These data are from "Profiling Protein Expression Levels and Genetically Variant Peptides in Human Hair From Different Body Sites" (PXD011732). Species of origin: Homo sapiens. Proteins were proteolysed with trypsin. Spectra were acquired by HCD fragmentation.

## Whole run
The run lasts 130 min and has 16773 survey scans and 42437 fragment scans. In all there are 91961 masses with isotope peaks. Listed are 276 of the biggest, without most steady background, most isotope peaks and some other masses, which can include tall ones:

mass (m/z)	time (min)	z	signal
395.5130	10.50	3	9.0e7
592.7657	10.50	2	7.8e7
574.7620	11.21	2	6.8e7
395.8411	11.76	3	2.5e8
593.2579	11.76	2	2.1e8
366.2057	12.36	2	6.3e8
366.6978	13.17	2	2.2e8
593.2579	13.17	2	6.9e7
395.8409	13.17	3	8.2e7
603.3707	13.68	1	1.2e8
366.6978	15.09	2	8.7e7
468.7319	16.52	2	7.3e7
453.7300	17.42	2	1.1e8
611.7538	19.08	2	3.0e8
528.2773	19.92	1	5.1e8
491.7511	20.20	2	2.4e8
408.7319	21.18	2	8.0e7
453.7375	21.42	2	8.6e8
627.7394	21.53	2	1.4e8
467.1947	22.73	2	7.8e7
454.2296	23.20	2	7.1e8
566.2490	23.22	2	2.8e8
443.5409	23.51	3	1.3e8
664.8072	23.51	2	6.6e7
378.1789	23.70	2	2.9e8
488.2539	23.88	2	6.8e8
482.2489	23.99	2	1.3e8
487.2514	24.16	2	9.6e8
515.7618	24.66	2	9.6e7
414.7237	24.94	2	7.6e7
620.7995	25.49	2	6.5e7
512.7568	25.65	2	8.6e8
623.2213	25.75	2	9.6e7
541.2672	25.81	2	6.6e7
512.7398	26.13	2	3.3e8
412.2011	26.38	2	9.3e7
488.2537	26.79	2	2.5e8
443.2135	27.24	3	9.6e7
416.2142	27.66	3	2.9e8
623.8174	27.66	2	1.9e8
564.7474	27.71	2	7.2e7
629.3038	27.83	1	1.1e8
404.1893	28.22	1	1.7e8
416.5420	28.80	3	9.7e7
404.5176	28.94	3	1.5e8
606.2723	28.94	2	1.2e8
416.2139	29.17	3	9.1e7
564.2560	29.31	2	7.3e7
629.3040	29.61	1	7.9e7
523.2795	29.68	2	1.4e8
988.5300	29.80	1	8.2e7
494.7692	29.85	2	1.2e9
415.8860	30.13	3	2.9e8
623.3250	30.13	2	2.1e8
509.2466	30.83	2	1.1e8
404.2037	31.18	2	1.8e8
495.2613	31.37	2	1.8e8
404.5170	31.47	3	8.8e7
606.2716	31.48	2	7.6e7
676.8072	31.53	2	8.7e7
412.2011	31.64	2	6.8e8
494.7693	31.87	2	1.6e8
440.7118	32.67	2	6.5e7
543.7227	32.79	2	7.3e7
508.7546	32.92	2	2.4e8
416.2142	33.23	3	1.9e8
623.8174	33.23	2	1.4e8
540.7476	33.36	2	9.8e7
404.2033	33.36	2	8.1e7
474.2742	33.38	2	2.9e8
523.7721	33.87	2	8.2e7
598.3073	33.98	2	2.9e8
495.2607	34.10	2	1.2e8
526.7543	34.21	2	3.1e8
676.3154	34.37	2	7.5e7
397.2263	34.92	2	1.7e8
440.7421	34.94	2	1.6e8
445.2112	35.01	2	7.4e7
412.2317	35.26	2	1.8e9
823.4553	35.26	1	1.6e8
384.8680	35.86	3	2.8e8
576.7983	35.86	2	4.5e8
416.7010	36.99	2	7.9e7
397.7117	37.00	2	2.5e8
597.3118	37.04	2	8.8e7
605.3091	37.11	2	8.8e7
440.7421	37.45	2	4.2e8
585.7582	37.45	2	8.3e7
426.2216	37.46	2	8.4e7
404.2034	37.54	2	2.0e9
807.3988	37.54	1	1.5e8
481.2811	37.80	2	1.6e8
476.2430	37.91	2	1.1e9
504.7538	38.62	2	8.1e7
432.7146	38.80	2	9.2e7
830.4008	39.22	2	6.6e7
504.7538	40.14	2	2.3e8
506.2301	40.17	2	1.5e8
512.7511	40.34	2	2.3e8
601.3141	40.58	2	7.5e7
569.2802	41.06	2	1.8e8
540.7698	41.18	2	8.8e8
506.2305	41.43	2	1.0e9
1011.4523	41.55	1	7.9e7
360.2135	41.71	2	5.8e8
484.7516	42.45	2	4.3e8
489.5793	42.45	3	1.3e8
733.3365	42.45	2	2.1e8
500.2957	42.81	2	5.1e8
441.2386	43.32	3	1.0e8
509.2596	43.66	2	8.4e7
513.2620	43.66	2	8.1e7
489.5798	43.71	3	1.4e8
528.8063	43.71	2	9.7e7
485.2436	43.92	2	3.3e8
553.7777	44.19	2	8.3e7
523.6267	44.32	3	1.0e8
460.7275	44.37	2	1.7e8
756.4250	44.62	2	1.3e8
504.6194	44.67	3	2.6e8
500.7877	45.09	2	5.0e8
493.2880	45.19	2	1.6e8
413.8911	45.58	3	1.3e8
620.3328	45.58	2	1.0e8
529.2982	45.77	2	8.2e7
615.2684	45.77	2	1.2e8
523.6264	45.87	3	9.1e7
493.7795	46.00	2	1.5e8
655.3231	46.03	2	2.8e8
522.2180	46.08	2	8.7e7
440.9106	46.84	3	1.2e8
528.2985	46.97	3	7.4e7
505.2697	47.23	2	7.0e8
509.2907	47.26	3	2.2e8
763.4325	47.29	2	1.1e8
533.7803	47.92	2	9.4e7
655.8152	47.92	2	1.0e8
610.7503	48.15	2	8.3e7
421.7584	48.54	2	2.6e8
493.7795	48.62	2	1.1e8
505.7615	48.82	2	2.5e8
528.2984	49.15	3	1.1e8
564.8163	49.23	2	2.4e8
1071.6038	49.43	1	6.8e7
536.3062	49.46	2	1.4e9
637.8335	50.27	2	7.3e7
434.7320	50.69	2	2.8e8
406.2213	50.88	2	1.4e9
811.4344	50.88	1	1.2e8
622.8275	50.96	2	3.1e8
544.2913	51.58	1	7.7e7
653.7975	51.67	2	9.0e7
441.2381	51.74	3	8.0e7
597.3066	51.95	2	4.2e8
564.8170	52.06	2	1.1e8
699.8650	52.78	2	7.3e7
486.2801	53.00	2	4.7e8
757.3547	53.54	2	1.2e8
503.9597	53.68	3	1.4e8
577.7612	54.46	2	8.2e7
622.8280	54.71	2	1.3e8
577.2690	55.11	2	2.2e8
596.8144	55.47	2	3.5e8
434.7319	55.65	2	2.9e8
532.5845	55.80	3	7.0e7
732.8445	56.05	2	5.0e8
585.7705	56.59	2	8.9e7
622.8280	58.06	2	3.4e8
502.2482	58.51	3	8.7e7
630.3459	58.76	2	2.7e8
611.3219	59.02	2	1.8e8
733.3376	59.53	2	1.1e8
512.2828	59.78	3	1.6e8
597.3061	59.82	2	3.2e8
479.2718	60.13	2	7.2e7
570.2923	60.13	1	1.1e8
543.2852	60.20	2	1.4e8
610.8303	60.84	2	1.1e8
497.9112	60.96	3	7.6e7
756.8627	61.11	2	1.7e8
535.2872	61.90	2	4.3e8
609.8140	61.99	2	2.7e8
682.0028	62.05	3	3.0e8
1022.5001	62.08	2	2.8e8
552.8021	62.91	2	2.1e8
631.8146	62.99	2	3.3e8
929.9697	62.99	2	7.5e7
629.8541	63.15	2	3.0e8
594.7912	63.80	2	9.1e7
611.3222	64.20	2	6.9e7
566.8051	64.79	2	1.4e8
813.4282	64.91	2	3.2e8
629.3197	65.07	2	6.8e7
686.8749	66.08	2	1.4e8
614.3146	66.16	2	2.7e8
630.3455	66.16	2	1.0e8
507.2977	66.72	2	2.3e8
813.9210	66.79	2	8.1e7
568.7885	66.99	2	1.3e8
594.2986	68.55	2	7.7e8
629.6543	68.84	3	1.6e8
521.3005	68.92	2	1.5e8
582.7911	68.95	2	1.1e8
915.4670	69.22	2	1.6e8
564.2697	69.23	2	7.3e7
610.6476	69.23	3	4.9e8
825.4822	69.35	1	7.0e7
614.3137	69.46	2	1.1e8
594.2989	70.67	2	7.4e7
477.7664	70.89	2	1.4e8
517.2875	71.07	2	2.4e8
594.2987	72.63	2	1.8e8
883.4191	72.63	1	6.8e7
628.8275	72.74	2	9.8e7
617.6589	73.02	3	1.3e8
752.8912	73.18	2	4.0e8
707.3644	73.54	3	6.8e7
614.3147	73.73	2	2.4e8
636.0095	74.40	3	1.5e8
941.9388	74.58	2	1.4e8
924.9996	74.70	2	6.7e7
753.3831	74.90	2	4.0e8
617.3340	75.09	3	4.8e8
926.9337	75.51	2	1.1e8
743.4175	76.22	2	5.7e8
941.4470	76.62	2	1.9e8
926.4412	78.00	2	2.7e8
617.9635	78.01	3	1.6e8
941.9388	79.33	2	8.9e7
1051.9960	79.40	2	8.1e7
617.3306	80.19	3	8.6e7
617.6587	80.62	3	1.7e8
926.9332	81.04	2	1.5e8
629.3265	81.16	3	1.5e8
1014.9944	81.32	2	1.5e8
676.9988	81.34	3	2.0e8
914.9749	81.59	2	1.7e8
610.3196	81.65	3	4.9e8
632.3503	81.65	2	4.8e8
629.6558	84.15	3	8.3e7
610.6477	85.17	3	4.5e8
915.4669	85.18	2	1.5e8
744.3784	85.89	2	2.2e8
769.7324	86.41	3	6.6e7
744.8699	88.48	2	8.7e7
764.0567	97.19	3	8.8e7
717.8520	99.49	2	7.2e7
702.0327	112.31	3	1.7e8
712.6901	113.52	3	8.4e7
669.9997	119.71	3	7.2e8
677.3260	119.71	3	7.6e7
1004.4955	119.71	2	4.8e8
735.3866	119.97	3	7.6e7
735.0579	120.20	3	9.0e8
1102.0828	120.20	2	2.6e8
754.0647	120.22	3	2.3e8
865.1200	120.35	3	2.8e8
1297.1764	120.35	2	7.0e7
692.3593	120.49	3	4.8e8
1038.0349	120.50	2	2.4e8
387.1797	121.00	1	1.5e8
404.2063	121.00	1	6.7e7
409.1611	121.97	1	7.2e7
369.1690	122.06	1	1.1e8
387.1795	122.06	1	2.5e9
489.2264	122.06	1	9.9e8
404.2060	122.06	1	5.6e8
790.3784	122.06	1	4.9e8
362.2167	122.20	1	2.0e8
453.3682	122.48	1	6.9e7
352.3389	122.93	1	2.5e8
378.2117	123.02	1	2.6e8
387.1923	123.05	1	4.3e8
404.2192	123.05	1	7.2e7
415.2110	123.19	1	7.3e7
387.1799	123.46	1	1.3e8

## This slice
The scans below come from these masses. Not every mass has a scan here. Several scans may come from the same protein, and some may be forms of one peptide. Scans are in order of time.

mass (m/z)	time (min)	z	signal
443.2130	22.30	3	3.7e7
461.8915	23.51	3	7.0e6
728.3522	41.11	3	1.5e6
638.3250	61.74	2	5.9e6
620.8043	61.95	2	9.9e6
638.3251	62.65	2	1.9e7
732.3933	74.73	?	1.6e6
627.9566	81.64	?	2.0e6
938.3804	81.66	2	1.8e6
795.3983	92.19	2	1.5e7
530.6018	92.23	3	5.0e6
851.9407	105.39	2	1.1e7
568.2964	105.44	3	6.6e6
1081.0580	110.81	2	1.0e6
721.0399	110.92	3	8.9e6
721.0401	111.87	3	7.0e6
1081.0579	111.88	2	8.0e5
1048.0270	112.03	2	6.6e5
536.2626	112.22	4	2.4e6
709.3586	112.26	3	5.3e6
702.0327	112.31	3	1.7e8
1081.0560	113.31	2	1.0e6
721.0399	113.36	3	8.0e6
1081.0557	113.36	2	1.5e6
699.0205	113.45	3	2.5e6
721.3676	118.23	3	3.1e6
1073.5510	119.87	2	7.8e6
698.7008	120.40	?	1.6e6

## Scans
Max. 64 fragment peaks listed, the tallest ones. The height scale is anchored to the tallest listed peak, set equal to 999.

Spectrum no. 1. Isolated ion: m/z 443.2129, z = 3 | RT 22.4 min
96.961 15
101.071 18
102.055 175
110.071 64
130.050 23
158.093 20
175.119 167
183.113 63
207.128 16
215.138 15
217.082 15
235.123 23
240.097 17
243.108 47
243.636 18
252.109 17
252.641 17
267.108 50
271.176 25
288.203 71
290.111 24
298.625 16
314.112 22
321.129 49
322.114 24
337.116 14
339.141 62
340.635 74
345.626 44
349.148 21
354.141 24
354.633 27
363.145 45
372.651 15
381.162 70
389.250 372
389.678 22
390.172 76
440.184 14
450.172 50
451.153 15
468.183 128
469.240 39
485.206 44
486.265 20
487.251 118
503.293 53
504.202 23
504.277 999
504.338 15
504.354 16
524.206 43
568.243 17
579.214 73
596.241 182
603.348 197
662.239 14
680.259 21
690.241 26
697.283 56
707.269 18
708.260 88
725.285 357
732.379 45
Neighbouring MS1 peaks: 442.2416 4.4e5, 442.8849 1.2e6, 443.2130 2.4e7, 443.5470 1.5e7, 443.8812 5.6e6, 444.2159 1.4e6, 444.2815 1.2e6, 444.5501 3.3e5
Candidate: SNHEQEVN(deam)TLR
Certainty: 0.99
Peaks accounted for:
y_1	175.12
y_2	288.20
y_3	389.25
y_4	504.28
y_4^2	252.64
y_5	603.35
b_3	339.14
b_4	468.18
b_5	596.24
b_5^2	298.63
b_6	725.29
b_6^2	363.15
y_1-NH3	158.09
y_2-NH3	271.18
y_4-H2O	486.27
y_4-NH3	487.25
y_4-H2O^2	243.64
b_3-H2O	321.13
b_3-NH3	322.11
b_4-H2O	450.17
b_4-NH3	451.15
b_5-NH3	579.21
b_5-NH3^2	290.11
b_6-H2O	707.27
b_6-NH3	708.26
b_6-H2O^2	354.14
b_6-NH3^2	354.63
a_5	568.24
TL internal	215.14
N(deam)T internal	217.08
NH internal	252.11
HE internal	267.11
HEQE internal	524.21
imm Q	101.07
imm E	102.06
imm H	110.07

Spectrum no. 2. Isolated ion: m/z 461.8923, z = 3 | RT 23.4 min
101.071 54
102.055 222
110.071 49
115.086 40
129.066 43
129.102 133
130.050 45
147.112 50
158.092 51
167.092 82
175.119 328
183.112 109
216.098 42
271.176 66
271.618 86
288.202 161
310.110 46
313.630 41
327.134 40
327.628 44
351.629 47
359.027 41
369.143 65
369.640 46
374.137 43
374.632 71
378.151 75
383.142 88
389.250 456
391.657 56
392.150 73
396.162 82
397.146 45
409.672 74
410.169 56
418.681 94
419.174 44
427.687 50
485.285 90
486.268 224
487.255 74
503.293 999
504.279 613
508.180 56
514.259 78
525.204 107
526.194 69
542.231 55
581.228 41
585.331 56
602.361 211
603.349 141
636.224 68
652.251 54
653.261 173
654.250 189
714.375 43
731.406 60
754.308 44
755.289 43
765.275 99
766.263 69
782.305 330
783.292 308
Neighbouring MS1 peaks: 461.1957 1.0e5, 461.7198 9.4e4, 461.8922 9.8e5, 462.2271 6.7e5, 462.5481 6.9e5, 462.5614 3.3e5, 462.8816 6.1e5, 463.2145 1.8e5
Against scan 1, the neutral mass is about 56.04 Da heavier. Shared peaks include scan 1's y_1, y_2 and y_3.
Candidate: (cam)-SNHEQEVNTLR
Certainty: 0.55
Competing matches: SNH(cam)EQEVNTLR 0.20
Same sequence; the site is what is uncertain.
Peaks accounted for under the best match:
y_1	175.12
y_2	288.20
y_3	389.25
y_4	503.29
y_5	602.36
y_6	731.41
b_3	396.16
b_4	525.20
b_5	653.26
b_5^2	327.13
b_6	782.31
b_6^2	391.66
y_1-NH3	158.09
y_2-NH3	271.18
y_4-H2O	485.29
y_4-NH3	486.27
y_5-NH3	585.33
y_6-NH3	714.38
b_3-H2O	378.15
b_4-NH3	508.18
b_6-NH3	765.28
b_6-NH3^2	383.14
a_6	754.31
NT internal	216.10
imm Q	101.07
imm E	102.06
imm H	110.07

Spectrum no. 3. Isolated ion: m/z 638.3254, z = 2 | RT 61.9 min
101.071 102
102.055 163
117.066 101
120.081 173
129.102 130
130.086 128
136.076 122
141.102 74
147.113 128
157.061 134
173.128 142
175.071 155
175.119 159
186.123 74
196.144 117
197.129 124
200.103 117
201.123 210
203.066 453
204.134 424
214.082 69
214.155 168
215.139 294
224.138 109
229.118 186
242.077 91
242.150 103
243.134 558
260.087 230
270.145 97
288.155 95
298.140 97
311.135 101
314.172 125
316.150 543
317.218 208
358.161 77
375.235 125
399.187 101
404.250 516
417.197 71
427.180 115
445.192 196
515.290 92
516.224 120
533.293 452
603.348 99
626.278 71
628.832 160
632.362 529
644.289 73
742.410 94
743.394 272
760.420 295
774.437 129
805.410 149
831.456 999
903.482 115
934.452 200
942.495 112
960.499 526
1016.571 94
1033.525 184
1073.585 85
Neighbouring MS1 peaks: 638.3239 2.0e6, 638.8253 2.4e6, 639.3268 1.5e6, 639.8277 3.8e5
Candidate: none found

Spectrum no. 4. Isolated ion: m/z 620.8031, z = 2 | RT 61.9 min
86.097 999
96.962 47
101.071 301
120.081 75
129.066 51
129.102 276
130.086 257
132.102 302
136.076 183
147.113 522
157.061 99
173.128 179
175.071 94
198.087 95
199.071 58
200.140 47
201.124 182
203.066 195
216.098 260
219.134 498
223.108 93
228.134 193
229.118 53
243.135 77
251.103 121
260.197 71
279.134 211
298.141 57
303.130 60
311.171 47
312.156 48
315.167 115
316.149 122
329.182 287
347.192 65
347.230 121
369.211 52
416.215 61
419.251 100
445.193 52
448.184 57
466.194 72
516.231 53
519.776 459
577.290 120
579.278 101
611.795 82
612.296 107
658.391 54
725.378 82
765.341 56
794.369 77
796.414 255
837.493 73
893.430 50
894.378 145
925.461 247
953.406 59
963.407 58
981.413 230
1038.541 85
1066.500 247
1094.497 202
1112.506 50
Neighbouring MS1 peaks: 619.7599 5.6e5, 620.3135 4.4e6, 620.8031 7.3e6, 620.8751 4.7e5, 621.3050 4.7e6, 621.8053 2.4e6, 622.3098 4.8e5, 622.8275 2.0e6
Candidate: SDLEAQVESLK with a sodium ion in place of a proton (+21.982 Da) (unlocalised)
Certainty: 0.90
Peaks accounted for:
y_1	147.11
y_2	260.20
y_3	347.23
y_6	725.38
y_7	796.41
y_8	925.46
y_9	1038.54
y_9^2	519.78
y_10^2	577.29
b_2	203.07
b_3	316.15
b_4	445.19
b_5	516.23
b_8	894.38
b_9	981.41
b_10	1094.50
y_1-H2O	129.10
y_1-NH3	130.09
b_3-H2O	298.14
b_9-H2O	963.41
a_2	175.07
a_10	1066.50
precursor-H2O^2	611.80
precursor-NH3^2	612.30
SL-CO internal	173.13
QV-CO internal	200.14
SL internal	201.12
QV internal	228.13
DL internal	229.12
LE internal	243.14
QVE(na)S internal	466.19
imm L/I	86.10
imm Q	101.07

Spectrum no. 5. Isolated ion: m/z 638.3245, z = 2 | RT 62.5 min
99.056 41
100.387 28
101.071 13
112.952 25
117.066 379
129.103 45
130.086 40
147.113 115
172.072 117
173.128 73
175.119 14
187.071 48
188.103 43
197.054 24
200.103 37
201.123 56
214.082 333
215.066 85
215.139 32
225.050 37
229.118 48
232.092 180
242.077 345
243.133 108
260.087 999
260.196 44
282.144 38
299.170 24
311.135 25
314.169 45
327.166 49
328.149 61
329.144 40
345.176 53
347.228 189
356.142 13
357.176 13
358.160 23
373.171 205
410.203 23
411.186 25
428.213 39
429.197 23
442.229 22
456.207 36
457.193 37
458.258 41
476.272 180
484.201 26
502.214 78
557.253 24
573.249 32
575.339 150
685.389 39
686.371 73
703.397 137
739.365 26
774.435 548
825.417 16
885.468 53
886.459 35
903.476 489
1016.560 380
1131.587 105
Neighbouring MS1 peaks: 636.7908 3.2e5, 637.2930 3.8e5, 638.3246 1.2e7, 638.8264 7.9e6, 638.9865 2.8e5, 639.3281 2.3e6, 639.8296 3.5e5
Relative to scan 4, this peptide measures about 35.04 Da heavier. Shared peaks include scan 4's y_1, y_2 and y_3.
Candidate: (cam)-SDLEAQVESLK
Certainty: 0.80
Competing matches: SD(cam)LEAQVESLK 0.05
Same sequence; the site is what is uncertain.
Peaks accounted for under the best match:
y_1	147.11
y_2	260.20
y_3	347.23
y_4	476.27
y_5	575.34
y_6	703.40
y_7	774.44
y_8	903.48
y_9	1016.56
y_10	1131.59
b_2	260.09
b_3	373.17
b_4	502.21
b_5	573.25
y_1-H2O	129.10
y_1-NH3	130.09
y_4-H2O	458.26
y_6-H2O	685.39
y_6-NH3	686.37
y_8-H2O	885.47
b_2-H2O	242.08
b_4-H2O	484.20
a_1	117.07
a_2	232.09
a_3	345.18
SL-CO internal	173.13
AQ internal	200.10
SL internal	201.12
LE-CO internal	215.14
DL internal	229.12
LE internal	243.13
AQV internal	299.17
EAQ-H2O internal	311.14
LEA internal	314.17
EAQ internal	329.14
QVE internal	357.18
DLE internal	358.16
EAQV internal	428.21
DLEA internal	429.20
LEAQ internal	442.23
imm Q	101.07

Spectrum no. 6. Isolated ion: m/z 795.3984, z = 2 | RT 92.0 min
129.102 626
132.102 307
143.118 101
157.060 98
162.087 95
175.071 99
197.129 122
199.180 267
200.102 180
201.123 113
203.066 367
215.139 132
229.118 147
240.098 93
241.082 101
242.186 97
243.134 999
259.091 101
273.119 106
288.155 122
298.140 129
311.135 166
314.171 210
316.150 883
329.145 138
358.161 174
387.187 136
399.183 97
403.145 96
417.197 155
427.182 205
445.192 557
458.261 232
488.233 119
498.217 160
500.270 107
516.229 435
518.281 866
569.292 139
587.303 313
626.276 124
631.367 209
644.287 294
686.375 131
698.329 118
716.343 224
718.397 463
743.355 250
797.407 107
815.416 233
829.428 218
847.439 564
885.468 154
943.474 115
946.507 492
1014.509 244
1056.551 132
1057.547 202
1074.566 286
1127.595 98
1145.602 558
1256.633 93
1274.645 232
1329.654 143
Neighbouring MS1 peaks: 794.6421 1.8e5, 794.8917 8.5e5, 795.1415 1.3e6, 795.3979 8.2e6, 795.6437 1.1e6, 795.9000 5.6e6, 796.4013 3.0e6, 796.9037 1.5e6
Against scan 4, this peptide measures about 349.19 Da heavier. Shared peaks include that scan's b_2, b_3, b_4 and b_5. Moved by the same mass: scan 4's y_6 to 1074.57 (y_9 here), y_7 to 1145.60 (y_10 here), y_8 to 1274.65 (y_11 here).
Candidate: SDLEAQVESLKEEL
Certainty: 0.99
Peaks accounted for:
y_1	132.10
y_4	518.28
y_5	631.37
y_6	718.40
y_7	847.44
y_8	946.51
y_9	1074.57
y_10	1145.60
y_11	1274.65
b_2	203.07
b_3	316.15
b_4	445.19
b_5	516.23
b_6	644.29
b_7	743.36
b_12	1329.65
y_2-H2O	243.13
y_4-H2O	500.27
y_7-H2O	829.43
y_9-H2O	1056.55
y_9-NH3	1057.55
y_10-H2O	1127.60
y_11-H2O	1256.63
b_3-H2O	298.14
b_4-H2O	427.18
b_5-H2O	498.22
b_6-H2O	626.28
a_2	175.07
a_3	288.16
a_4	417.20
a_5	488.23
AQ internal	200.10
SL internal	201.12
DL internal	229.12
EE-H2O internal	241.08
LK internal	242.19
EE internal	259.09
EAQ-H2O internal	311.14
LEA internal	314.17
EAQ internal	329.15
DLE internal	358.16
KEE internal	387.19
ESLK internal	458.26

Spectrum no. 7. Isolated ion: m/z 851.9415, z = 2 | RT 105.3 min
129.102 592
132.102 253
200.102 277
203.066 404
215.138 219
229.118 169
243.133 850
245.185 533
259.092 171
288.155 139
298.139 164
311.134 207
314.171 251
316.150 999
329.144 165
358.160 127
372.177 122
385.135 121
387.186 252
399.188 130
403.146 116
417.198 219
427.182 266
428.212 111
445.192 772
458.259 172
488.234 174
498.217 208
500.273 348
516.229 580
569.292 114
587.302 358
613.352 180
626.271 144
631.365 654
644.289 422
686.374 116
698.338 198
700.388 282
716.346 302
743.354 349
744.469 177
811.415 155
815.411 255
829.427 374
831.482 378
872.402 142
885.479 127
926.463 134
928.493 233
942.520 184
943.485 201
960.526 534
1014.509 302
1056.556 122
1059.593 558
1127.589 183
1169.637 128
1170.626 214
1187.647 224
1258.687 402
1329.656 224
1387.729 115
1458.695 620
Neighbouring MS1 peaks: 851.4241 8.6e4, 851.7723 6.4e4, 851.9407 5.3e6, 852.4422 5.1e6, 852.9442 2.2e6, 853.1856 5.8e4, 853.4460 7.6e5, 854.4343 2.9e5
Candidate: SDLEAQVESLKEELL
Certainty: 0.50
Competing matches: SDLEAQVESLKEELI 0.50
The sequence fits with Ile and with Leu.
Peaks accounted for under the best match:
y_1	132.10
y_2	245.19
y_5	631.37
y_7	831.48
y_8	960.53
y_9	1059.59
y_10	1187.65
y_11	1258.69
y_12	1387.73
b_2	203.07
b_3	316.15
b_4	445.19
b_5	516.23
b_6	644.29
b_7	743.35
b_8	872.40
b_12	1329.66
b_13	1458.70
y_5-H2O	613.35
y_8-H2O	942.52
y_10-H2O	1169.64
y_10-NH3	1170.63
b_3-H2O	298.14
b_4-H2O	427.18
b_5-H2O	498.22
b_6-H2O	626.27
a_3	288.16
a_4	417.20
a_5	488.23
AQ internal	200.10
LE-CO internal	215.14
DL internal	229.12
LE internal	243.13
EE internal	259.09
EAQ-H2O internal	311.13
LEA internal	314.17
EAQ internal	329.14
DLE internal	358.16
EEL internal	372.18
KEE internal	387.19
EAQV internal	428.21
ESLK internal	458.26
LKEE internal	500.27

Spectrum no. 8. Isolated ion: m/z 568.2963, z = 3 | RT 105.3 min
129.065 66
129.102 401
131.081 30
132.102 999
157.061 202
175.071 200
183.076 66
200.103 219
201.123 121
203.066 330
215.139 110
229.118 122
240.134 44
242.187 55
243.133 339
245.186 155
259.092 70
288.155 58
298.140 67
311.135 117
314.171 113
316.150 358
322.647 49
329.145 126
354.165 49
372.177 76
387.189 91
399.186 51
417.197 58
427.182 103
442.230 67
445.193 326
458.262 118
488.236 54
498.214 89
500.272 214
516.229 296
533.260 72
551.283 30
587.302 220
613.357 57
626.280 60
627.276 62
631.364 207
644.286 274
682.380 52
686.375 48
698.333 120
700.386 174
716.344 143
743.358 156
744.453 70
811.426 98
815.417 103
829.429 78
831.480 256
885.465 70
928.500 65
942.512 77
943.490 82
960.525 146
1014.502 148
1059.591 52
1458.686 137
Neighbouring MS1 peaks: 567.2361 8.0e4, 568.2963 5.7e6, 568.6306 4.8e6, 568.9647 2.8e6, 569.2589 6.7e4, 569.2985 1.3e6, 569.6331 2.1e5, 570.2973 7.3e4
Candidate: SDLEAQVESLKEELL
Certainty: 0.50
Competing matches: SDLEAQVESLKEELI 0.50
The sequence fits with Ile and with Leu.
Peaks accounted for under the best match:
y_1	132.10
y_2	245.19
y_5	631.36
y_6	744.45
y_7	831.48
y_8	960.53
y_9	1059.59
b_2	203.07
b_3	316.15
b_4	445.19
b_5	516.23
b_6	644.29
b_7	743.36
b_13	1458.69
y_5-H2O	613.36
y_8-H2O	942.51
y_8-NH3	943.49
b_3-H2O	298.14
b_4-H2O	427.18
b_5-H2O	498.21
b_6-H2O	626.28
a_2	175.07
a_3	288.16
a_4	417.20
a_5	488.24
AQ internal	200.10
SL internal	201.12
LE-CO internal	215.14
DL internal	229.12
LK internal	242.19
LE internal	243.13
EE internal	259.09
EAQ-H2O internal	311.14
LEA internal	314.17
EAQ internal	329.15
EEL-H2O internal	354.17
EEL internal	372.18
KEE internal	387.19
LEAQ internal	442.23
ESLK internal	458.26
LKEE internal	500.27

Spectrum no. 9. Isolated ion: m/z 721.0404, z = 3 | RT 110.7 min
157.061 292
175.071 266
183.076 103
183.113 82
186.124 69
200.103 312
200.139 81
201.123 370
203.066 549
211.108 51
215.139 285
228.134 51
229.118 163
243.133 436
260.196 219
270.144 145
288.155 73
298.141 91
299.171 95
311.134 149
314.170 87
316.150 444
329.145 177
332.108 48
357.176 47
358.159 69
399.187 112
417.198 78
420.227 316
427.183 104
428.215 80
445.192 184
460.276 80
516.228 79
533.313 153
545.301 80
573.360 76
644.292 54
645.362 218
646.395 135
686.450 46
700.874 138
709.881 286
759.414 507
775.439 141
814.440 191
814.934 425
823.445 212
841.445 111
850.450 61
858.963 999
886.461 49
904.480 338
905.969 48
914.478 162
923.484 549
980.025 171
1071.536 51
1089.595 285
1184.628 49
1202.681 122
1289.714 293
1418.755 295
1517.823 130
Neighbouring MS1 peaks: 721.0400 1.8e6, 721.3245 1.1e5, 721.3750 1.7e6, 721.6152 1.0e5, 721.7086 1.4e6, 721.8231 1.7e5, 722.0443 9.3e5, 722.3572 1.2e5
Candidate: SDLEAQVESLK(cam)EELLC(cam)LK
Certainty: 0.45
Competing matches: SDLEAQVESLK(cam)EELIC(cam)LK 0.45
The sequence fits with Ile and with Leu.
Peaks accounted for under the best match:
y_2	260.20
y_3	420.23
y_4	533.31
y_5	646.40
y_6	775.44
y_7	904.48
y_8	1089.60
y_8^2	545.30
y_9	1202.68
y_10	1289.71
y_10^2	645.36
y_11	1418.76
y_11^2	709.88
y_12	1517.82
y_12^2	759.41
y_13^2	823.45
y_14^2	858.96
y_15^2	923.48
y_16^2	980.03
b_2	203.07
b_3	316.15
b_4	445.19
b_5	516.23
b_6	644.29
y_7-H2O	886.46
y_11-H2O^2	700.87
y_13-H2O^2	814.44
y_13-NH3^2	814.93
y_14-NH3^2	850.45
y_15-H2O^2	914.48
b_3-H2O	298.14
b_4-H2O	427.18
a_2	175.07
a_3	288.16
a_4	417.20
SL-H2O internal	183.11
AQ internal	200.10
QV-CO internal	200.14
SL internal	201.12
LE-CO internal	215.14
QV internal	228.13
DL internal	229.12
LE internal	243.13
AQV internal	299.17
EAQ-H2O internal	311.13
LEA internal	314.17
EAQ internal	329.15
QVE internal	357.18
DLE internal	358.16
EAQV internal	428.22

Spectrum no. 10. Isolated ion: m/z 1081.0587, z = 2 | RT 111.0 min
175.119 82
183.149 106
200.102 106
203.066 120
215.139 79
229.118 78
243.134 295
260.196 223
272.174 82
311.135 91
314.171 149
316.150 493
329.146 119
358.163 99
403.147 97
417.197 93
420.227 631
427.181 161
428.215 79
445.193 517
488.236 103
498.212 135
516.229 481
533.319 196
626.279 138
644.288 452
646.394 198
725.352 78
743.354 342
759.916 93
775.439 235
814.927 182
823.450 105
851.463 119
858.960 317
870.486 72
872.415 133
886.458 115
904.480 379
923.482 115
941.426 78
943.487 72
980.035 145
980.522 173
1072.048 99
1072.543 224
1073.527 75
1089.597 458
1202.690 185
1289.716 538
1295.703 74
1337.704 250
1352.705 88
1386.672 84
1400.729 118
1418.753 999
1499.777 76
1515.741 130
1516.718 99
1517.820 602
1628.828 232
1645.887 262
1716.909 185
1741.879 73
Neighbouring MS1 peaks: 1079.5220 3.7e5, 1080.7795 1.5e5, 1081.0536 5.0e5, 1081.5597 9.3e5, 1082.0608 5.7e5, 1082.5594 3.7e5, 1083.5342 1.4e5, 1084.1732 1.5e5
Candidate: SDLEAQVESLK(cam)EELLC(cam)LK
Certainty: 0.45
Competing matches: SDLEAQVESLK(cam)EELIC(cam)LK 0.45
The sequence fits with Ile and with Leu.
Peaks accounted for under the best match:
y_2	260.20
y_3	420.23
y_4	533.32
y_5	646.39
y_6	775.44
y_7	904.48
y_8	1089.60
y_9	1202.69
y_10	1289.72
y_11	1418.75
y_12	1517.82
y_13	1645.89
y_13^2	823.45
y_14	1716.91
y_14^2	858.96
y_15^2	923.48
y_16^2	980.04
b_2	203.07
b_3	316.15
b_4	445.19
b_5	516.23
b_6	644.29
b_7	743.35
b_12	1386.67
b_15	1741.88
y_7-H2O	886.46
y_11-H2O	1400.73
y_13-NH3^2	814.93
b_4-H2O	427.18
b_5-H2O	498.21
b_6-H2O	626.28
b_7-H2O	725.35
b_9-H2O	941.43
a_4	417.20
a_5	488.24
precursor-H2O^2	1072.05
precursor-NH3^2	1072.54
AQ internal	200.10
LE-CO internal	215.14
DL internal	229.12
LE internal	243.13
EAQ-H2O internal	311.14
LEA internal	314.17
EAQ internal	329.15
DLE internal	358.16
EAQV internal	428.22

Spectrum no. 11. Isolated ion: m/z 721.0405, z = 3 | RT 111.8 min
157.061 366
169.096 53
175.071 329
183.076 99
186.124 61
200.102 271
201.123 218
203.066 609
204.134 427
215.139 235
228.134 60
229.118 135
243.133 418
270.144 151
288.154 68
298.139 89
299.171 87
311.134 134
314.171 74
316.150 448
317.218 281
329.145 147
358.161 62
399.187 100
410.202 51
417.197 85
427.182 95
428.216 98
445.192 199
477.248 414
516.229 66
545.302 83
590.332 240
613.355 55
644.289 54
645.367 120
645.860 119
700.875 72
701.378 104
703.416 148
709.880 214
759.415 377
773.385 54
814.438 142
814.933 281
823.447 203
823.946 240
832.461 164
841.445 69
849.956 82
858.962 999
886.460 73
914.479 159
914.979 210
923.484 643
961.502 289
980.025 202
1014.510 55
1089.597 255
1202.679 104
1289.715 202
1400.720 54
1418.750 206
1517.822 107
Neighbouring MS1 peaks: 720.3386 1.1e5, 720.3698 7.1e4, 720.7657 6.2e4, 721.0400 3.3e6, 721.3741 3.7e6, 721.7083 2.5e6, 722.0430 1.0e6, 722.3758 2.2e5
Candidate: unassigned

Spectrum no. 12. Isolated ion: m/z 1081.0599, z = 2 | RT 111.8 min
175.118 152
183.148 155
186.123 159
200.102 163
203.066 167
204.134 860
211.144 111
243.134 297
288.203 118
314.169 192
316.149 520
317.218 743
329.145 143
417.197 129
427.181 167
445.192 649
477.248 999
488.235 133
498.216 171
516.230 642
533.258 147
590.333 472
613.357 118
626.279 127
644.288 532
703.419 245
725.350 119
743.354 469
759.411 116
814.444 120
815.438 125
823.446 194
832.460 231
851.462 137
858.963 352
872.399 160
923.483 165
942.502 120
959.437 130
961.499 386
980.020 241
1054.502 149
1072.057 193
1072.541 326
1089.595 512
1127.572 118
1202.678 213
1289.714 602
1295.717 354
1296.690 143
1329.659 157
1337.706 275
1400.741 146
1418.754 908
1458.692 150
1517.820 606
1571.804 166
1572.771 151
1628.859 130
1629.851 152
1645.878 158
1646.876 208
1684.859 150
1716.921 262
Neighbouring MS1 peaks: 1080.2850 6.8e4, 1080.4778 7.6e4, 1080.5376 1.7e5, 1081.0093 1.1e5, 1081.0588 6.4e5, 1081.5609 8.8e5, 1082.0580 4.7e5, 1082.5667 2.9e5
Candidate: unassigned

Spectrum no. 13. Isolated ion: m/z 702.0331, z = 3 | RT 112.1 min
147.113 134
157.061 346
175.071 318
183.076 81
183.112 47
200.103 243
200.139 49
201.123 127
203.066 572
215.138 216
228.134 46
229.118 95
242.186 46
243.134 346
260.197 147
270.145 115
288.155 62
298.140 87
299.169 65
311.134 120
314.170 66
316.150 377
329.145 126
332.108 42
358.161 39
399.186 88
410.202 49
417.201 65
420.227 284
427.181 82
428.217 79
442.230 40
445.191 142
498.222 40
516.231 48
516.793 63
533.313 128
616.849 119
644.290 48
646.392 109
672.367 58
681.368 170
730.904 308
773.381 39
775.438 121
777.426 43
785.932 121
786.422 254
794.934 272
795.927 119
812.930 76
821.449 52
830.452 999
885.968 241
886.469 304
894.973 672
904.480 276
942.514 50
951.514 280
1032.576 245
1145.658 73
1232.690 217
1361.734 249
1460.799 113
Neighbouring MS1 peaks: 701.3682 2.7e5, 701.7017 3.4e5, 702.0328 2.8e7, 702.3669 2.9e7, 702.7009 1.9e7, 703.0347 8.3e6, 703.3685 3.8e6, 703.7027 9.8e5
Candidate: SDLEAQVESLKEELLC(cam)LK
Certainty: 0.50
Competing matches: SDLEAQVESLKEELIC(cam)LK 0.50
The sequence fits with Ile and with Leu.
Peaks accounted for under the best match:
y_1	147.11
y_2	260.20
y_3	420.23
y_4	533.31
y_5	646.39
y_6	775.44
y_7	904.48
y_8	1032.58
y_8^2	516.79
y_9	1145.66
y_10	1232.69
y_10^2	616.85
y_11	1361.73
y_11^2	681.37
y_12	1460.80
y_12^2	730.90
y_13^2	794.93
y_14^2	830.45
y_15^2	894.97
y_16^2	951.51
b_2	203.07
b_3	316.15
b_4	445.19
b_5	516.23
b_6	644.29
y_2-H2O	242.19
y_7-H2O	886.47
y_11-H2O^2	672.37
y_13-H2O^2	785.93
y_13-NH3^2	786.42
y_14-H2O^2	821.45
y_15-H2O^2	885.97
y_16-H2O^2	942.51
b_3-H2O	298.14
b_4-H2O	427.18
b_5-H2O	498.22
a_2	175.07
a_3	288.16
SL-H2O internal	183.11
AQ internal	200.10
QV-CO internal	200.14
SL internal	201.12
LE-CO internal	215.14
QV internal	228.13
DL internal	229.12
LE internal	243.13
AQV internal	299.17
EAQ-H2O internal	311.13
LEA internal	314.17
EAQ internal	329.15
DLE internal	358.16
EAQV internal	428.22
LEAQ internal	442.23

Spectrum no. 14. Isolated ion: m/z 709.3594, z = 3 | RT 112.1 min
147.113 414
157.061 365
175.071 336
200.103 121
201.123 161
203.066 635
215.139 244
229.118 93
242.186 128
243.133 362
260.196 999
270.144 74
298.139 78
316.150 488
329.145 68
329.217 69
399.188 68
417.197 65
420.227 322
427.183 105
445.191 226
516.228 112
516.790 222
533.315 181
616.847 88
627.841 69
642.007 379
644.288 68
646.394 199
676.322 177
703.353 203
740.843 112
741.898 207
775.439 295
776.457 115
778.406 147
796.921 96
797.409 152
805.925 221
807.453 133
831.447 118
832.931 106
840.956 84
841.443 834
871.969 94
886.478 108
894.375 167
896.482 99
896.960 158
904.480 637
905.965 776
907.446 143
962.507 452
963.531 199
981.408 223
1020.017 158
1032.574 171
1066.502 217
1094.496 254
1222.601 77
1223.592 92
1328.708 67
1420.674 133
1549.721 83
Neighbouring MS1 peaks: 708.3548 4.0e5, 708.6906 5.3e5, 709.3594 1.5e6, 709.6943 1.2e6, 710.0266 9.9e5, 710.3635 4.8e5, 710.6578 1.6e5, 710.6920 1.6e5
Candidate: SDLEAQVESLKEELLC(cam)LK, carrying a sodium ion in place of a proton (+21.982 Da) at an undetermined site
Certainty: 0.45
Competing matches: SDLEAQVESLKEELIC(cam)LK, carrying a sodium ion in place of a proton (+21.982 Da) at an undetermined site 0.45
The sequence fits with Ile and with Leu.
Peaks accounted for under the best match:
y_1	147.11
y_2	260.20
y_3	420.23
y_4	533.32
y_5	646.39
y_6	775.44
y_7	904.48
y_8	1032.57
y_8^2	516.79
y_10^2	616.85
y_12^2	741.90
y_13^2	805.93
y_14^2	841.44
y_15^2	905.97
y_16^2	962.51
y_16^3	642.01
y_17^2	1020.02
b_2	203.07
b_3	316.15
b_4	445.19
b_5	516.23
b_6	644.29
b_8	894.38
b_9	981.41
b_10	1094.50
b_11	1222.60
b_12^2	676.32
b_13^2	740.84
y_2-H2O	242.19
y_13-H2O^2	796.92
y_13-NH3^2	797.41
y_14-NH3^2	832.93
y_15-H2O^2	896.96
b_3-H2O	298.14
b_4-H2O	427.18
a_2	175.07
a_4	417.20
a_10	1066.50
precursor-H2O^3	703.35
AQ internal	200.10
SL internal	201.12
LE-CO internal	215.14
DL internal	229.12
LE internal	243.13
EAQ internal	329.15
SLK internal	329.22

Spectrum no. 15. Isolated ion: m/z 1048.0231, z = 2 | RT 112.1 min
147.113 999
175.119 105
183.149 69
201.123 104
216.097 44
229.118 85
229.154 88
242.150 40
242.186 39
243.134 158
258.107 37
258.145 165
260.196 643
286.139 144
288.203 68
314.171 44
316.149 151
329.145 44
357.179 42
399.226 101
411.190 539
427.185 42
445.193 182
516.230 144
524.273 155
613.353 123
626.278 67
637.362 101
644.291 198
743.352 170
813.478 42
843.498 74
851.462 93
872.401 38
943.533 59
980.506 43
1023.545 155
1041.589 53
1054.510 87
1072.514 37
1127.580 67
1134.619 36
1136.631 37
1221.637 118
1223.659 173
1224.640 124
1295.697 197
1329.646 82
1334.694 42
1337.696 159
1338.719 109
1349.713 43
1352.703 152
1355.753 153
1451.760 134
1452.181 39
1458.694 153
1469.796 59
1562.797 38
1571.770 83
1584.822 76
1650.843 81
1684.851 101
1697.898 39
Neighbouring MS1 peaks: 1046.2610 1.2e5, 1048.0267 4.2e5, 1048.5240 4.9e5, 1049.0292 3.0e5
Candidate: SDLEAQVESLKEELLC(triox)LK
Certainty: 0.45
Competing matches: SDLEAQVESLKEELIC(triox)LK 0.45
The sequence fits with Ile and with Leu.
Peaks accounted for under the best match:
y_1	147.11
y_2	260.20
y_3	411.19
y_4	524.27
y_5	637.36
y_8	1023.55
y_9	1136.63
y_10	1223.66
y_11	1352.70
y_12	1451.76
y_14	1650.84
b_3	316.15
b_4	445.19
b_5	516.23
b_6	644.29
b_7	743.35
b_8	872.40
b_10	1072.51
b_12	1329.65
b_13	1458.69
b_14	1571.77
b_15	1684.85
y_2-H2O	242.19
y_11-H2O	1334.69
y_13-NH3	1562.80
b_4-H2O	427.19
b_6-H2O	626.28
b_10-H2O	1054.51
SL internal	201.12
DL internal	229.12
LE internal	243.13
KE internal	258.15
LEA internal	314.17
EAQ internal	329.15
QVE internal	357.18

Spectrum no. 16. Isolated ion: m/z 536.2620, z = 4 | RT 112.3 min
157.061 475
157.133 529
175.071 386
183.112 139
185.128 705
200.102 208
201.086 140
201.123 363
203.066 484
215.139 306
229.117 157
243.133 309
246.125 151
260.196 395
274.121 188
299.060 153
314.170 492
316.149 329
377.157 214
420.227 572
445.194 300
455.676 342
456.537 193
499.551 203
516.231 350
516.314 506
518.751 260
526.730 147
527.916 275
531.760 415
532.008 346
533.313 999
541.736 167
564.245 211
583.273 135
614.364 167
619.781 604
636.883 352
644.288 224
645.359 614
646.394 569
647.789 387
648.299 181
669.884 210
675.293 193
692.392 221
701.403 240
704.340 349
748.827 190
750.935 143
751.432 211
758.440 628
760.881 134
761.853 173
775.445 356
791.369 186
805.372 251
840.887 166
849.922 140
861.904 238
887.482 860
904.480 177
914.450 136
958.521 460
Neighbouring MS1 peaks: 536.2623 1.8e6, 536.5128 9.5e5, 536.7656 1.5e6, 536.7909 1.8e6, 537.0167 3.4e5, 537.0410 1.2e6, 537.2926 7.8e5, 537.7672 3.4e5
Candidate: SDLEAQVESLKEELLC(cam)LK with a calcium ion in place of two protons (+37.947 Da); the site is not settled
Certainty: 0.45
Competing matches: SDLEAQVESLKEELIC(cam)LK with a calcium ion in place of two protons (+37.947 Da) (unlocalised) 0.45
The sequence fits with Ile and with Leu.
Peaks accounted for under the best match:
y_2	260.20
y_3	420.23
y_4	533.31
y_5	646.39
y_6	775.45
y_7	904.48
b_2	203.07
b_3	316.15
b_4	445.19
b_5	516.23
b_6	644.29
b_11^2	619.78
b_13^2	748.83
b_14^2	805.37
b_15^2	861.90
b_12-H2O^2	675.29
a_2	175.07
precursor-H2O^4	531.76
precursor-NH3^4	532.01
LEA internal	314.17

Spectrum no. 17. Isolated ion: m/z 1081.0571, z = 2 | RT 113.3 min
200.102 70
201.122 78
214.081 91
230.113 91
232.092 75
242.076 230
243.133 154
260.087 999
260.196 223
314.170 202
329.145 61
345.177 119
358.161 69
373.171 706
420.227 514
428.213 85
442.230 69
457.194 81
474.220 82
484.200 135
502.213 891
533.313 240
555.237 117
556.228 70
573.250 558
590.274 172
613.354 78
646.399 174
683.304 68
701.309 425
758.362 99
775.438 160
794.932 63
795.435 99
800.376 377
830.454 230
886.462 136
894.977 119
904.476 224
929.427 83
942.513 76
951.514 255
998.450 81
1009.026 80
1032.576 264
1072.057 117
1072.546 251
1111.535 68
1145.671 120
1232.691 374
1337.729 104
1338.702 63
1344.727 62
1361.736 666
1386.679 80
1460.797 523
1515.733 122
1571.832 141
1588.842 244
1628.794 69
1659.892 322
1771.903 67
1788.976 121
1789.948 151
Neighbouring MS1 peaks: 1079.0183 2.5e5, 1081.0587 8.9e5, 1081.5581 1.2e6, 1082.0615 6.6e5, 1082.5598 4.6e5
Candidate: (cam)-SDLEAQVESLKEELLC(cam)LK
Certainty: 0.45
Competing matches: (cam)-SDLEAQVESLKEELIC(cam)LK 0.40
The sequence fits with Ile and with Leu.
Peaks accounted for under the best match:
y_2	260.20
y_3	420.23
y_4	533.31
y_5	646.40
y_6	775.44
y_7	904.48
y_8	1032.58
y_9	1145.67
y_10	1232.69
y_11	1361.74
y_12	1460.80
y_13	1588.84
y_13^2	794.93
y_14	1659.89
y_14^2	830.45
y_15^2	894.98
y_16^2	951.51
y_17^2	1009.03
b_2	260.09
b_3	373.17
b_4	502.21
b_5	573.25
b_6	701.31
b_7	800.38
b_8	929.43
b_12	1386.68
b_13	1515.73
b_13^2	758.36
b_14	1628.79
y_7-H2O	886.46
y_13-NH3	1571.83
y_15-NH3	1771.90
y_16-H2O^2	942.51
b_2-H2O	242.08
b_4-H2O	484.20
b_5-H2O	555.24
b_6-H2O	683.30
b_9-H2O	998.45
b_10-H2O	1111.54
a_2	232.09
a_3	345.18
a_4	474.22
precursor-H2O^2	1072.06
precursor-NH3^2	1072.55
AQ internal	200.10
SL internal	201.12
LE internal	243.13
LEA internal	314.17
EAQ internal	329.15
DLE internal	358.16
EAQV internal	428.21
LEAQ internal	442.23
y_13^2 iso1	795.44

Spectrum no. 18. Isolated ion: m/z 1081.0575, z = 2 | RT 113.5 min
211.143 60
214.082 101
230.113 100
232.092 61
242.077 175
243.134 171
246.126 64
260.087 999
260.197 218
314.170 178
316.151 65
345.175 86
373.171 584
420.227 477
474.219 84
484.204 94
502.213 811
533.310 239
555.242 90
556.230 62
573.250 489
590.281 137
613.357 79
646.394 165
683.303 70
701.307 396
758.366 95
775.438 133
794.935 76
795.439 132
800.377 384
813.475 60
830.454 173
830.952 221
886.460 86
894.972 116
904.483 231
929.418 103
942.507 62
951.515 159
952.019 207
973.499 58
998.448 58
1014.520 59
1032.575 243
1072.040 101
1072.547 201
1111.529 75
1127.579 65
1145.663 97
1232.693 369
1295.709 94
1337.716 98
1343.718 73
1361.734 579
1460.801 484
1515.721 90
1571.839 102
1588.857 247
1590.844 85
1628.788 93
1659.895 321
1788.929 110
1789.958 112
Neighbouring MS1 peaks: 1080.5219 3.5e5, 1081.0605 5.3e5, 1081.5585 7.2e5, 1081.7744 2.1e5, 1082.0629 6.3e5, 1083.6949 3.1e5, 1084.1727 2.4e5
Candidate: (cam)-SDLEAQVESLKEELLC(cam)LK
Certainty: 0.35
Competing matches: (cam)-SDLEAQVESLKEELIC(cam)LK 0.35
The sequence fits with Ile and with Leu.
Peaks accounted for under the best match:
y_2	260.20
y_3	420.23
y_4	533.31
y_5	646.39
y_6	775.44
y_7	904.48
y_8	1032.58
y_9	1145.66
y_10	1232.69
y_11	1361.73
y_12	1460.80
y_13	1588.86
y_13^2	794.94
y_14	1659.90
y_14^2	830.45
y_15	1788.93
y_15^2	894.97
y_16^2	951.52
b_2	260.09
b_3	373.17
b_4	502.21
b_5	573.25
b_6	701.31
b_7	800.38
b_8	929.42
b_13	1515.72
b_13^2	758.37
b_14	1628.79
y_11-H2O	1343.72
y_13-NH3	1571.84
y_16-H2O^2	942.51
b_2-H2O	242.08
b_4-H2O	484.20
b_5-H2O	555.24
b_6-H2O	683.30
b_9-H2O	998.45
b_10-H2O	1111.53
a_2	232.09
a_3	345.18
a_4	474.22
precursor-H2O^2	1072.04
precursor-NH3^2	1072.55
LE internal	243.13
LEA internal	314.17
VES internal	316.15
y_13^2 iso1	795.44
y_14^2 iso1	830.95
y_16^2 iso1	952.02

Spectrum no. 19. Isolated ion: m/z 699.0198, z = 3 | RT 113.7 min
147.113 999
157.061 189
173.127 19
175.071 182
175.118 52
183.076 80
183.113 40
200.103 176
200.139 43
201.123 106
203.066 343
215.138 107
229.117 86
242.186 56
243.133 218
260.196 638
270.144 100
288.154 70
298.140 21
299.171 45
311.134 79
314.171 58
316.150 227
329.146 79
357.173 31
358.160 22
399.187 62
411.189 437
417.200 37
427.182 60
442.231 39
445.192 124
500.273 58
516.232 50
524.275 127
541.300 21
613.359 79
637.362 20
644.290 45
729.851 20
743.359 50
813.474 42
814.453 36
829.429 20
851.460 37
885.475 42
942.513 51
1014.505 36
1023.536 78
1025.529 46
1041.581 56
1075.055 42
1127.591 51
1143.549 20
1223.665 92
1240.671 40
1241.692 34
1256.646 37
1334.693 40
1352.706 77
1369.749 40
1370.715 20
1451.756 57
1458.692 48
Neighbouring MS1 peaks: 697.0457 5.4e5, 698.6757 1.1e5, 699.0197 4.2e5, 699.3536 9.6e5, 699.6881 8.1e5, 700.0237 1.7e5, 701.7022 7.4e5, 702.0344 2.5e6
Candidate: SDLEAQVESLKEELLC(triox)LK
Certainty: 0.45
Competing matches: SDLEAQVESLKEELIC(triox)LK 0.45
The sequence fits with Ile and with Leu.
Peaks accounted for under the best match:
y_1	147.11
y_2	260.20
y_3	411.19
y_4	524.28
y_5	637.36
y_8	1023.54
y_10	1223.67
y_11	1352.71
y_12	1451.76
b_2	203.07
b_3	316.15
b_4	445.19
b_5	516.23
b_6	644.29
b_7	743.36
b_13	1458.69
b_13^2	729.85
y_2-H2O	242.19
y_11-H2O	1334.69
b_3-H2O	298.14
b_4-H2O	427.18
a_2	175.07
a_3	288.15
a_4	417.20
SL-CO internal	173.13
SL-H2O internal	183.11
AQ internal	200.10
SL internal	201.12
LE-CO internal	215.14
DL internal	229.12
LE internal	243.13
AQV internal	299.17
EAQ-H2O internal	311.13
LEA internal	314.17
EAQ internal	329.15
QVE internal	357.17
DLE internal	358.16
LEAQ internal	442.23
LKEE internal	500.27

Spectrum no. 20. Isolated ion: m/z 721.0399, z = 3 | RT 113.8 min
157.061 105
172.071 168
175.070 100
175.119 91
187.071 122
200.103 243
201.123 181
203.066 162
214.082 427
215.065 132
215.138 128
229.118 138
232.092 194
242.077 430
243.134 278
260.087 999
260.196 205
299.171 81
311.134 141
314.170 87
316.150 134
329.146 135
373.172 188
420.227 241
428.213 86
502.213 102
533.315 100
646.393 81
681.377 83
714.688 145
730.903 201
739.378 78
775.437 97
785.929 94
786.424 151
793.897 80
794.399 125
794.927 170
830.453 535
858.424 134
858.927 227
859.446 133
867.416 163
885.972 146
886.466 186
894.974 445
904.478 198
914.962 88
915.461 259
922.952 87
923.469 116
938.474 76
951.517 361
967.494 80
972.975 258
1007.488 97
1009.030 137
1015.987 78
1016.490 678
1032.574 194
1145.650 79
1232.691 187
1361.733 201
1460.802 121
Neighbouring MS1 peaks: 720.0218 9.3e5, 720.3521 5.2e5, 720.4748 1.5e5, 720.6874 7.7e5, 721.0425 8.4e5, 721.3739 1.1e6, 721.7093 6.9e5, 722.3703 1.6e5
Candidate: (cam)-SDLEAQVESLKEELLC(cam)LK
Certainty: 0.45
Competing matches: (cam)-SDLEAQVESLKEELIC(cam)LK 0.45
The sequence fits with Ile and with Leu.
Peaks accounted for under the best match:
y_2	260.20
y_3	420.23
y_4	533.32
y_5	646.39
y_6	775.44
y_7	904.48
y_8	1032.57
y_9	1145.65
y_10	1232.69
y_11	1361.73
y_11^2	681.38
y_12	1460.80
y_12^2	730.90
y_13^2	794.93
y_14^2	830.45
y_15^2	894.97
y_16^2	951.52
y_17^2	1009.03
b_2	260.09
b_3	373.17
b_4	502.21
y_7-H2O	886.47
y_13-H2O^2	785.93
y_13-NH3^2	786.42
y_15-H2O^2	885.97
b_2-H2O	242.08
a_2	232.09
AQ internal	200.10
SL internal	201.12
LE-CO internal	215.14
DL internal	229.12
LE internal	243.13
AQV internal	299.17
EAQ-H2O internal	311.13
LEA internal	314.17
VES internal	316.15
EAQ internal	329.15
EAQV internal	428.21

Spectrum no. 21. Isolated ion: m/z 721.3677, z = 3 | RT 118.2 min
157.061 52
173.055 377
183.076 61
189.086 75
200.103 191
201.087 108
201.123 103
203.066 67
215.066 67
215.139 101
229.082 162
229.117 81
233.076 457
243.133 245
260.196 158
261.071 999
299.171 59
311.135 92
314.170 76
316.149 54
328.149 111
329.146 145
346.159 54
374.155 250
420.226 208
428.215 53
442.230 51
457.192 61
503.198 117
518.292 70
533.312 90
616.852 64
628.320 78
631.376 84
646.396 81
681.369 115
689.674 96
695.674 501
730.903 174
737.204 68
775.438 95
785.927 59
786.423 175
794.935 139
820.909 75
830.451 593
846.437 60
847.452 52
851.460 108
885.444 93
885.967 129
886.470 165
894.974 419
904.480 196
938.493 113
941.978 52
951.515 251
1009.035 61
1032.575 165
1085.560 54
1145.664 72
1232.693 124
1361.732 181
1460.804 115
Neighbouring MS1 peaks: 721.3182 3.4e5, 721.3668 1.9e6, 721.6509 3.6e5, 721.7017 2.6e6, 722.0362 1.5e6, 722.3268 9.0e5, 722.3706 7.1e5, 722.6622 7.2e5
Candidate: none found

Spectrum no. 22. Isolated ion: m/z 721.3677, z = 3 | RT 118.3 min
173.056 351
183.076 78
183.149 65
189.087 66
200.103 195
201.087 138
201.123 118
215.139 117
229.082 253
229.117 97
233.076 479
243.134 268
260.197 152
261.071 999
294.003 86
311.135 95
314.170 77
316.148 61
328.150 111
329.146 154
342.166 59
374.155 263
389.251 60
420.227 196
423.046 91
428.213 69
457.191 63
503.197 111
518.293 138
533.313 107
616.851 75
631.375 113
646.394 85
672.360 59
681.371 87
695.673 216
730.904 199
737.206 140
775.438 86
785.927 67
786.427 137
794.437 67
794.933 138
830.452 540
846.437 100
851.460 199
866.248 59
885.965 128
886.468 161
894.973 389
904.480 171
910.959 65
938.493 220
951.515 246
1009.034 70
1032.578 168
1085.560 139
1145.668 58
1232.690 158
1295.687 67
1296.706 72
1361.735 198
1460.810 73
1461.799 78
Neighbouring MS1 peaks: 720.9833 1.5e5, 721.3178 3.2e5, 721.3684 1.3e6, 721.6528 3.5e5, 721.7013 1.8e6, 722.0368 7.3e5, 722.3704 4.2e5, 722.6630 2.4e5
Candidate: unassigned

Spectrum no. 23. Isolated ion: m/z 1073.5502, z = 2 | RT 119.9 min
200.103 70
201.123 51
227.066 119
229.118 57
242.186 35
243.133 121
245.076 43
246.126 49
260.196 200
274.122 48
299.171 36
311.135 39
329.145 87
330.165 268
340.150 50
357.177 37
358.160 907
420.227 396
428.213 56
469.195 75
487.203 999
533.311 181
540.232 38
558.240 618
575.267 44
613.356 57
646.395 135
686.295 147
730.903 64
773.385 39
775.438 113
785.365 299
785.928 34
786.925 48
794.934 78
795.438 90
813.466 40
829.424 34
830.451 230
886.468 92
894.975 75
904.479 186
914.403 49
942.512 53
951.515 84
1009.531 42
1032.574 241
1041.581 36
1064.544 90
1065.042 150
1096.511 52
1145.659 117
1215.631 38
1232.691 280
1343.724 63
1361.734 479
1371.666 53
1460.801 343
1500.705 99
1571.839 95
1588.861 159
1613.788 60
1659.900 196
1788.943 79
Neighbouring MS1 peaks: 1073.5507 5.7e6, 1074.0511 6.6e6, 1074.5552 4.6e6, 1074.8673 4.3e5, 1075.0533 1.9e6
Candidate: (ac)-SDLEAQVESLKEELLC(cam)LK
Certainty: 0.45
Competing matches: (ac)-SDLEAQVESLKEELIC(cam)LK 0.45
The sequence fits with Ile and with Leu.
Peaks accounted for under the best match:
y_2	260.20
y_3	420.23
y_4	533.31
y_5	646.40
y_6	775.44
y_7	904.48
y_8	1032.57
y_9	1145.66
y_10	1232.69
y_11	1361.73
y_12	1460.80
y_12^2	730.90
y_13	1588.86
y_13^2	794.93
y_14	1659.90
y_14^2	830.45
y_15	1788.94
y_15^2	894.98
y_16^2	951.52
b_2	245.08
b_3	358.16
b_4	487.20
b_5	558.24
b_6	686.30
b_7	785.37
b_8	914.40
b_12	1371.67
b_13	1500.71
b_14	1613.79
y_2-H2O	242.19
y_7-H2O	886.47
y_11-H2O	1343.72
y_13-NH3	1571.84
y_13-H2O^2	785.93
y_16-H2O^2	942.51
b_2-H2O	227.07
b_3-H2O	340.15
b_4-H2O	469.20
b_5-H2O	540.23
b_10-H2O	1096.51
a_3	330.17
precursor-H2O^2	1064.54
precursor-NH3^2	1065.04
AQ internal	200.10
SL internal	201.12
DL internal	229.12
LE internal	243.13
LC(cam)-CO internal	246.13
LC(cam) internal	274.12
AQV internal	299.17
EAQ-H2O internal	311.14
EAQ internal	329.15
QVE internal	357.18
EAQV internal	428.21
y_13^2 iso1	795.44

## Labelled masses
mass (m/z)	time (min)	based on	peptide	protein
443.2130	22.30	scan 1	SNHEQEVN(deam)TLR	KRT31 (or a close relative)
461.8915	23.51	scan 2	(cam)-SNHEQEVNTLR (uncertain)	KRT31 (or a close relative), if the peptide is right
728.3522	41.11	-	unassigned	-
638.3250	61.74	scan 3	unassigned	-
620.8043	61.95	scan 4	SDLEAQVESLK + a sodium ion in place of a proton (+21.982 Da) (site open)	KRT31 (or a close relative)
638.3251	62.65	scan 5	(cam)-SDLEAQVESLK (site uncertain)	KRT31 (or a close relative)
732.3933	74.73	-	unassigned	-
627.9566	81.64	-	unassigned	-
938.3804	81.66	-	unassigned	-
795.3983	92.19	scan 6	SDLEAQVESLKEEL	KRT31 (or a close relative)
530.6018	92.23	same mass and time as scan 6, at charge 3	SDLEAQVESLKEEL	KRT31 (or a close relative)
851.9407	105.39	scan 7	SDLEAQVESLKEELL (I or L uncertain)	KRT31 (or a close relative)
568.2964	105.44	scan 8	SDLEAQVESLKEELL (I or L uncertain)	KRT31 (or a close relative)
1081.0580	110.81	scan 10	SDLEAQVESLK(cam)EELLC(cam)LK (I or L uncertain)	KRT31 (or a close relative)
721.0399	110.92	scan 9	SDLEAQVESLK(cam)EELLC(cam)LK (I or L uncertain)	KRT31 (or a close relative)
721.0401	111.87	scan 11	unassigned	-
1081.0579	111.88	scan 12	unassigned	-
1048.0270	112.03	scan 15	SDLEAQVESLKEELLC(triox)LK (I or L uncertain)	KRT31 (or a close relative)
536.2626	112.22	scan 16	SDLEAQVESLKEELLC(cam)LK plus a calcium ion in place of two protons (+37.947 Da), site not determined (I or L uncertain)	KRT31 (or a close relative)
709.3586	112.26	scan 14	SDLEAQVESLKEELLC(cam)LK with a sodium ion in place of a proton (+21.982 Da); the site is not settled (I or L uncertain)	KRT31 (or a close relative)
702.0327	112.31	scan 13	SDLEAQVESLKEELLC(cam)LK (I or L uncertain)	KRT31 (or a close relative)
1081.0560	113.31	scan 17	(cam)-SDLEAQVESLKEELLC(cam)LK (I or L uncertain)	KRT31 (or a close relative)
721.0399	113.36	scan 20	(cam)-SDLEAQVESLKEELLC(cam)LK (I or L uncertain)	KRT31 (or a close relative)
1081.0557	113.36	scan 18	(cam)-SDLEAQVESLKEELLC(cam)LK (only a guess)	KRT31 (or a close relative), if the peptide is right
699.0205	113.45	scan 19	SDLEAQVESLKEELLC(triox)LK (I or L uncertain)	KRT31 (or a close relative)
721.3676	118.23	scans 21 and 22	unassigned	-
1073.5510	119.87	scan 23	(ac)-SDLEAQVESLKEELLC(cam)LK (I or L uncertain)	KRT31 (or a close relative)
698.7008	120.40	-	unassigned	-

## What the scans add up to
- Scans 1, 4, 5, 6, 7, 8, 9, 10, 13, 14, 15, 16, 17, 19, 20 and 23: 5 peptides of Keratin, type I cuticular Ha1 (KRT31, Q15323). These scans cover residues 174-202 of its 416 residues. 4 of the peptides could also come from a close relative. Scans 2 and 18 may belong here too.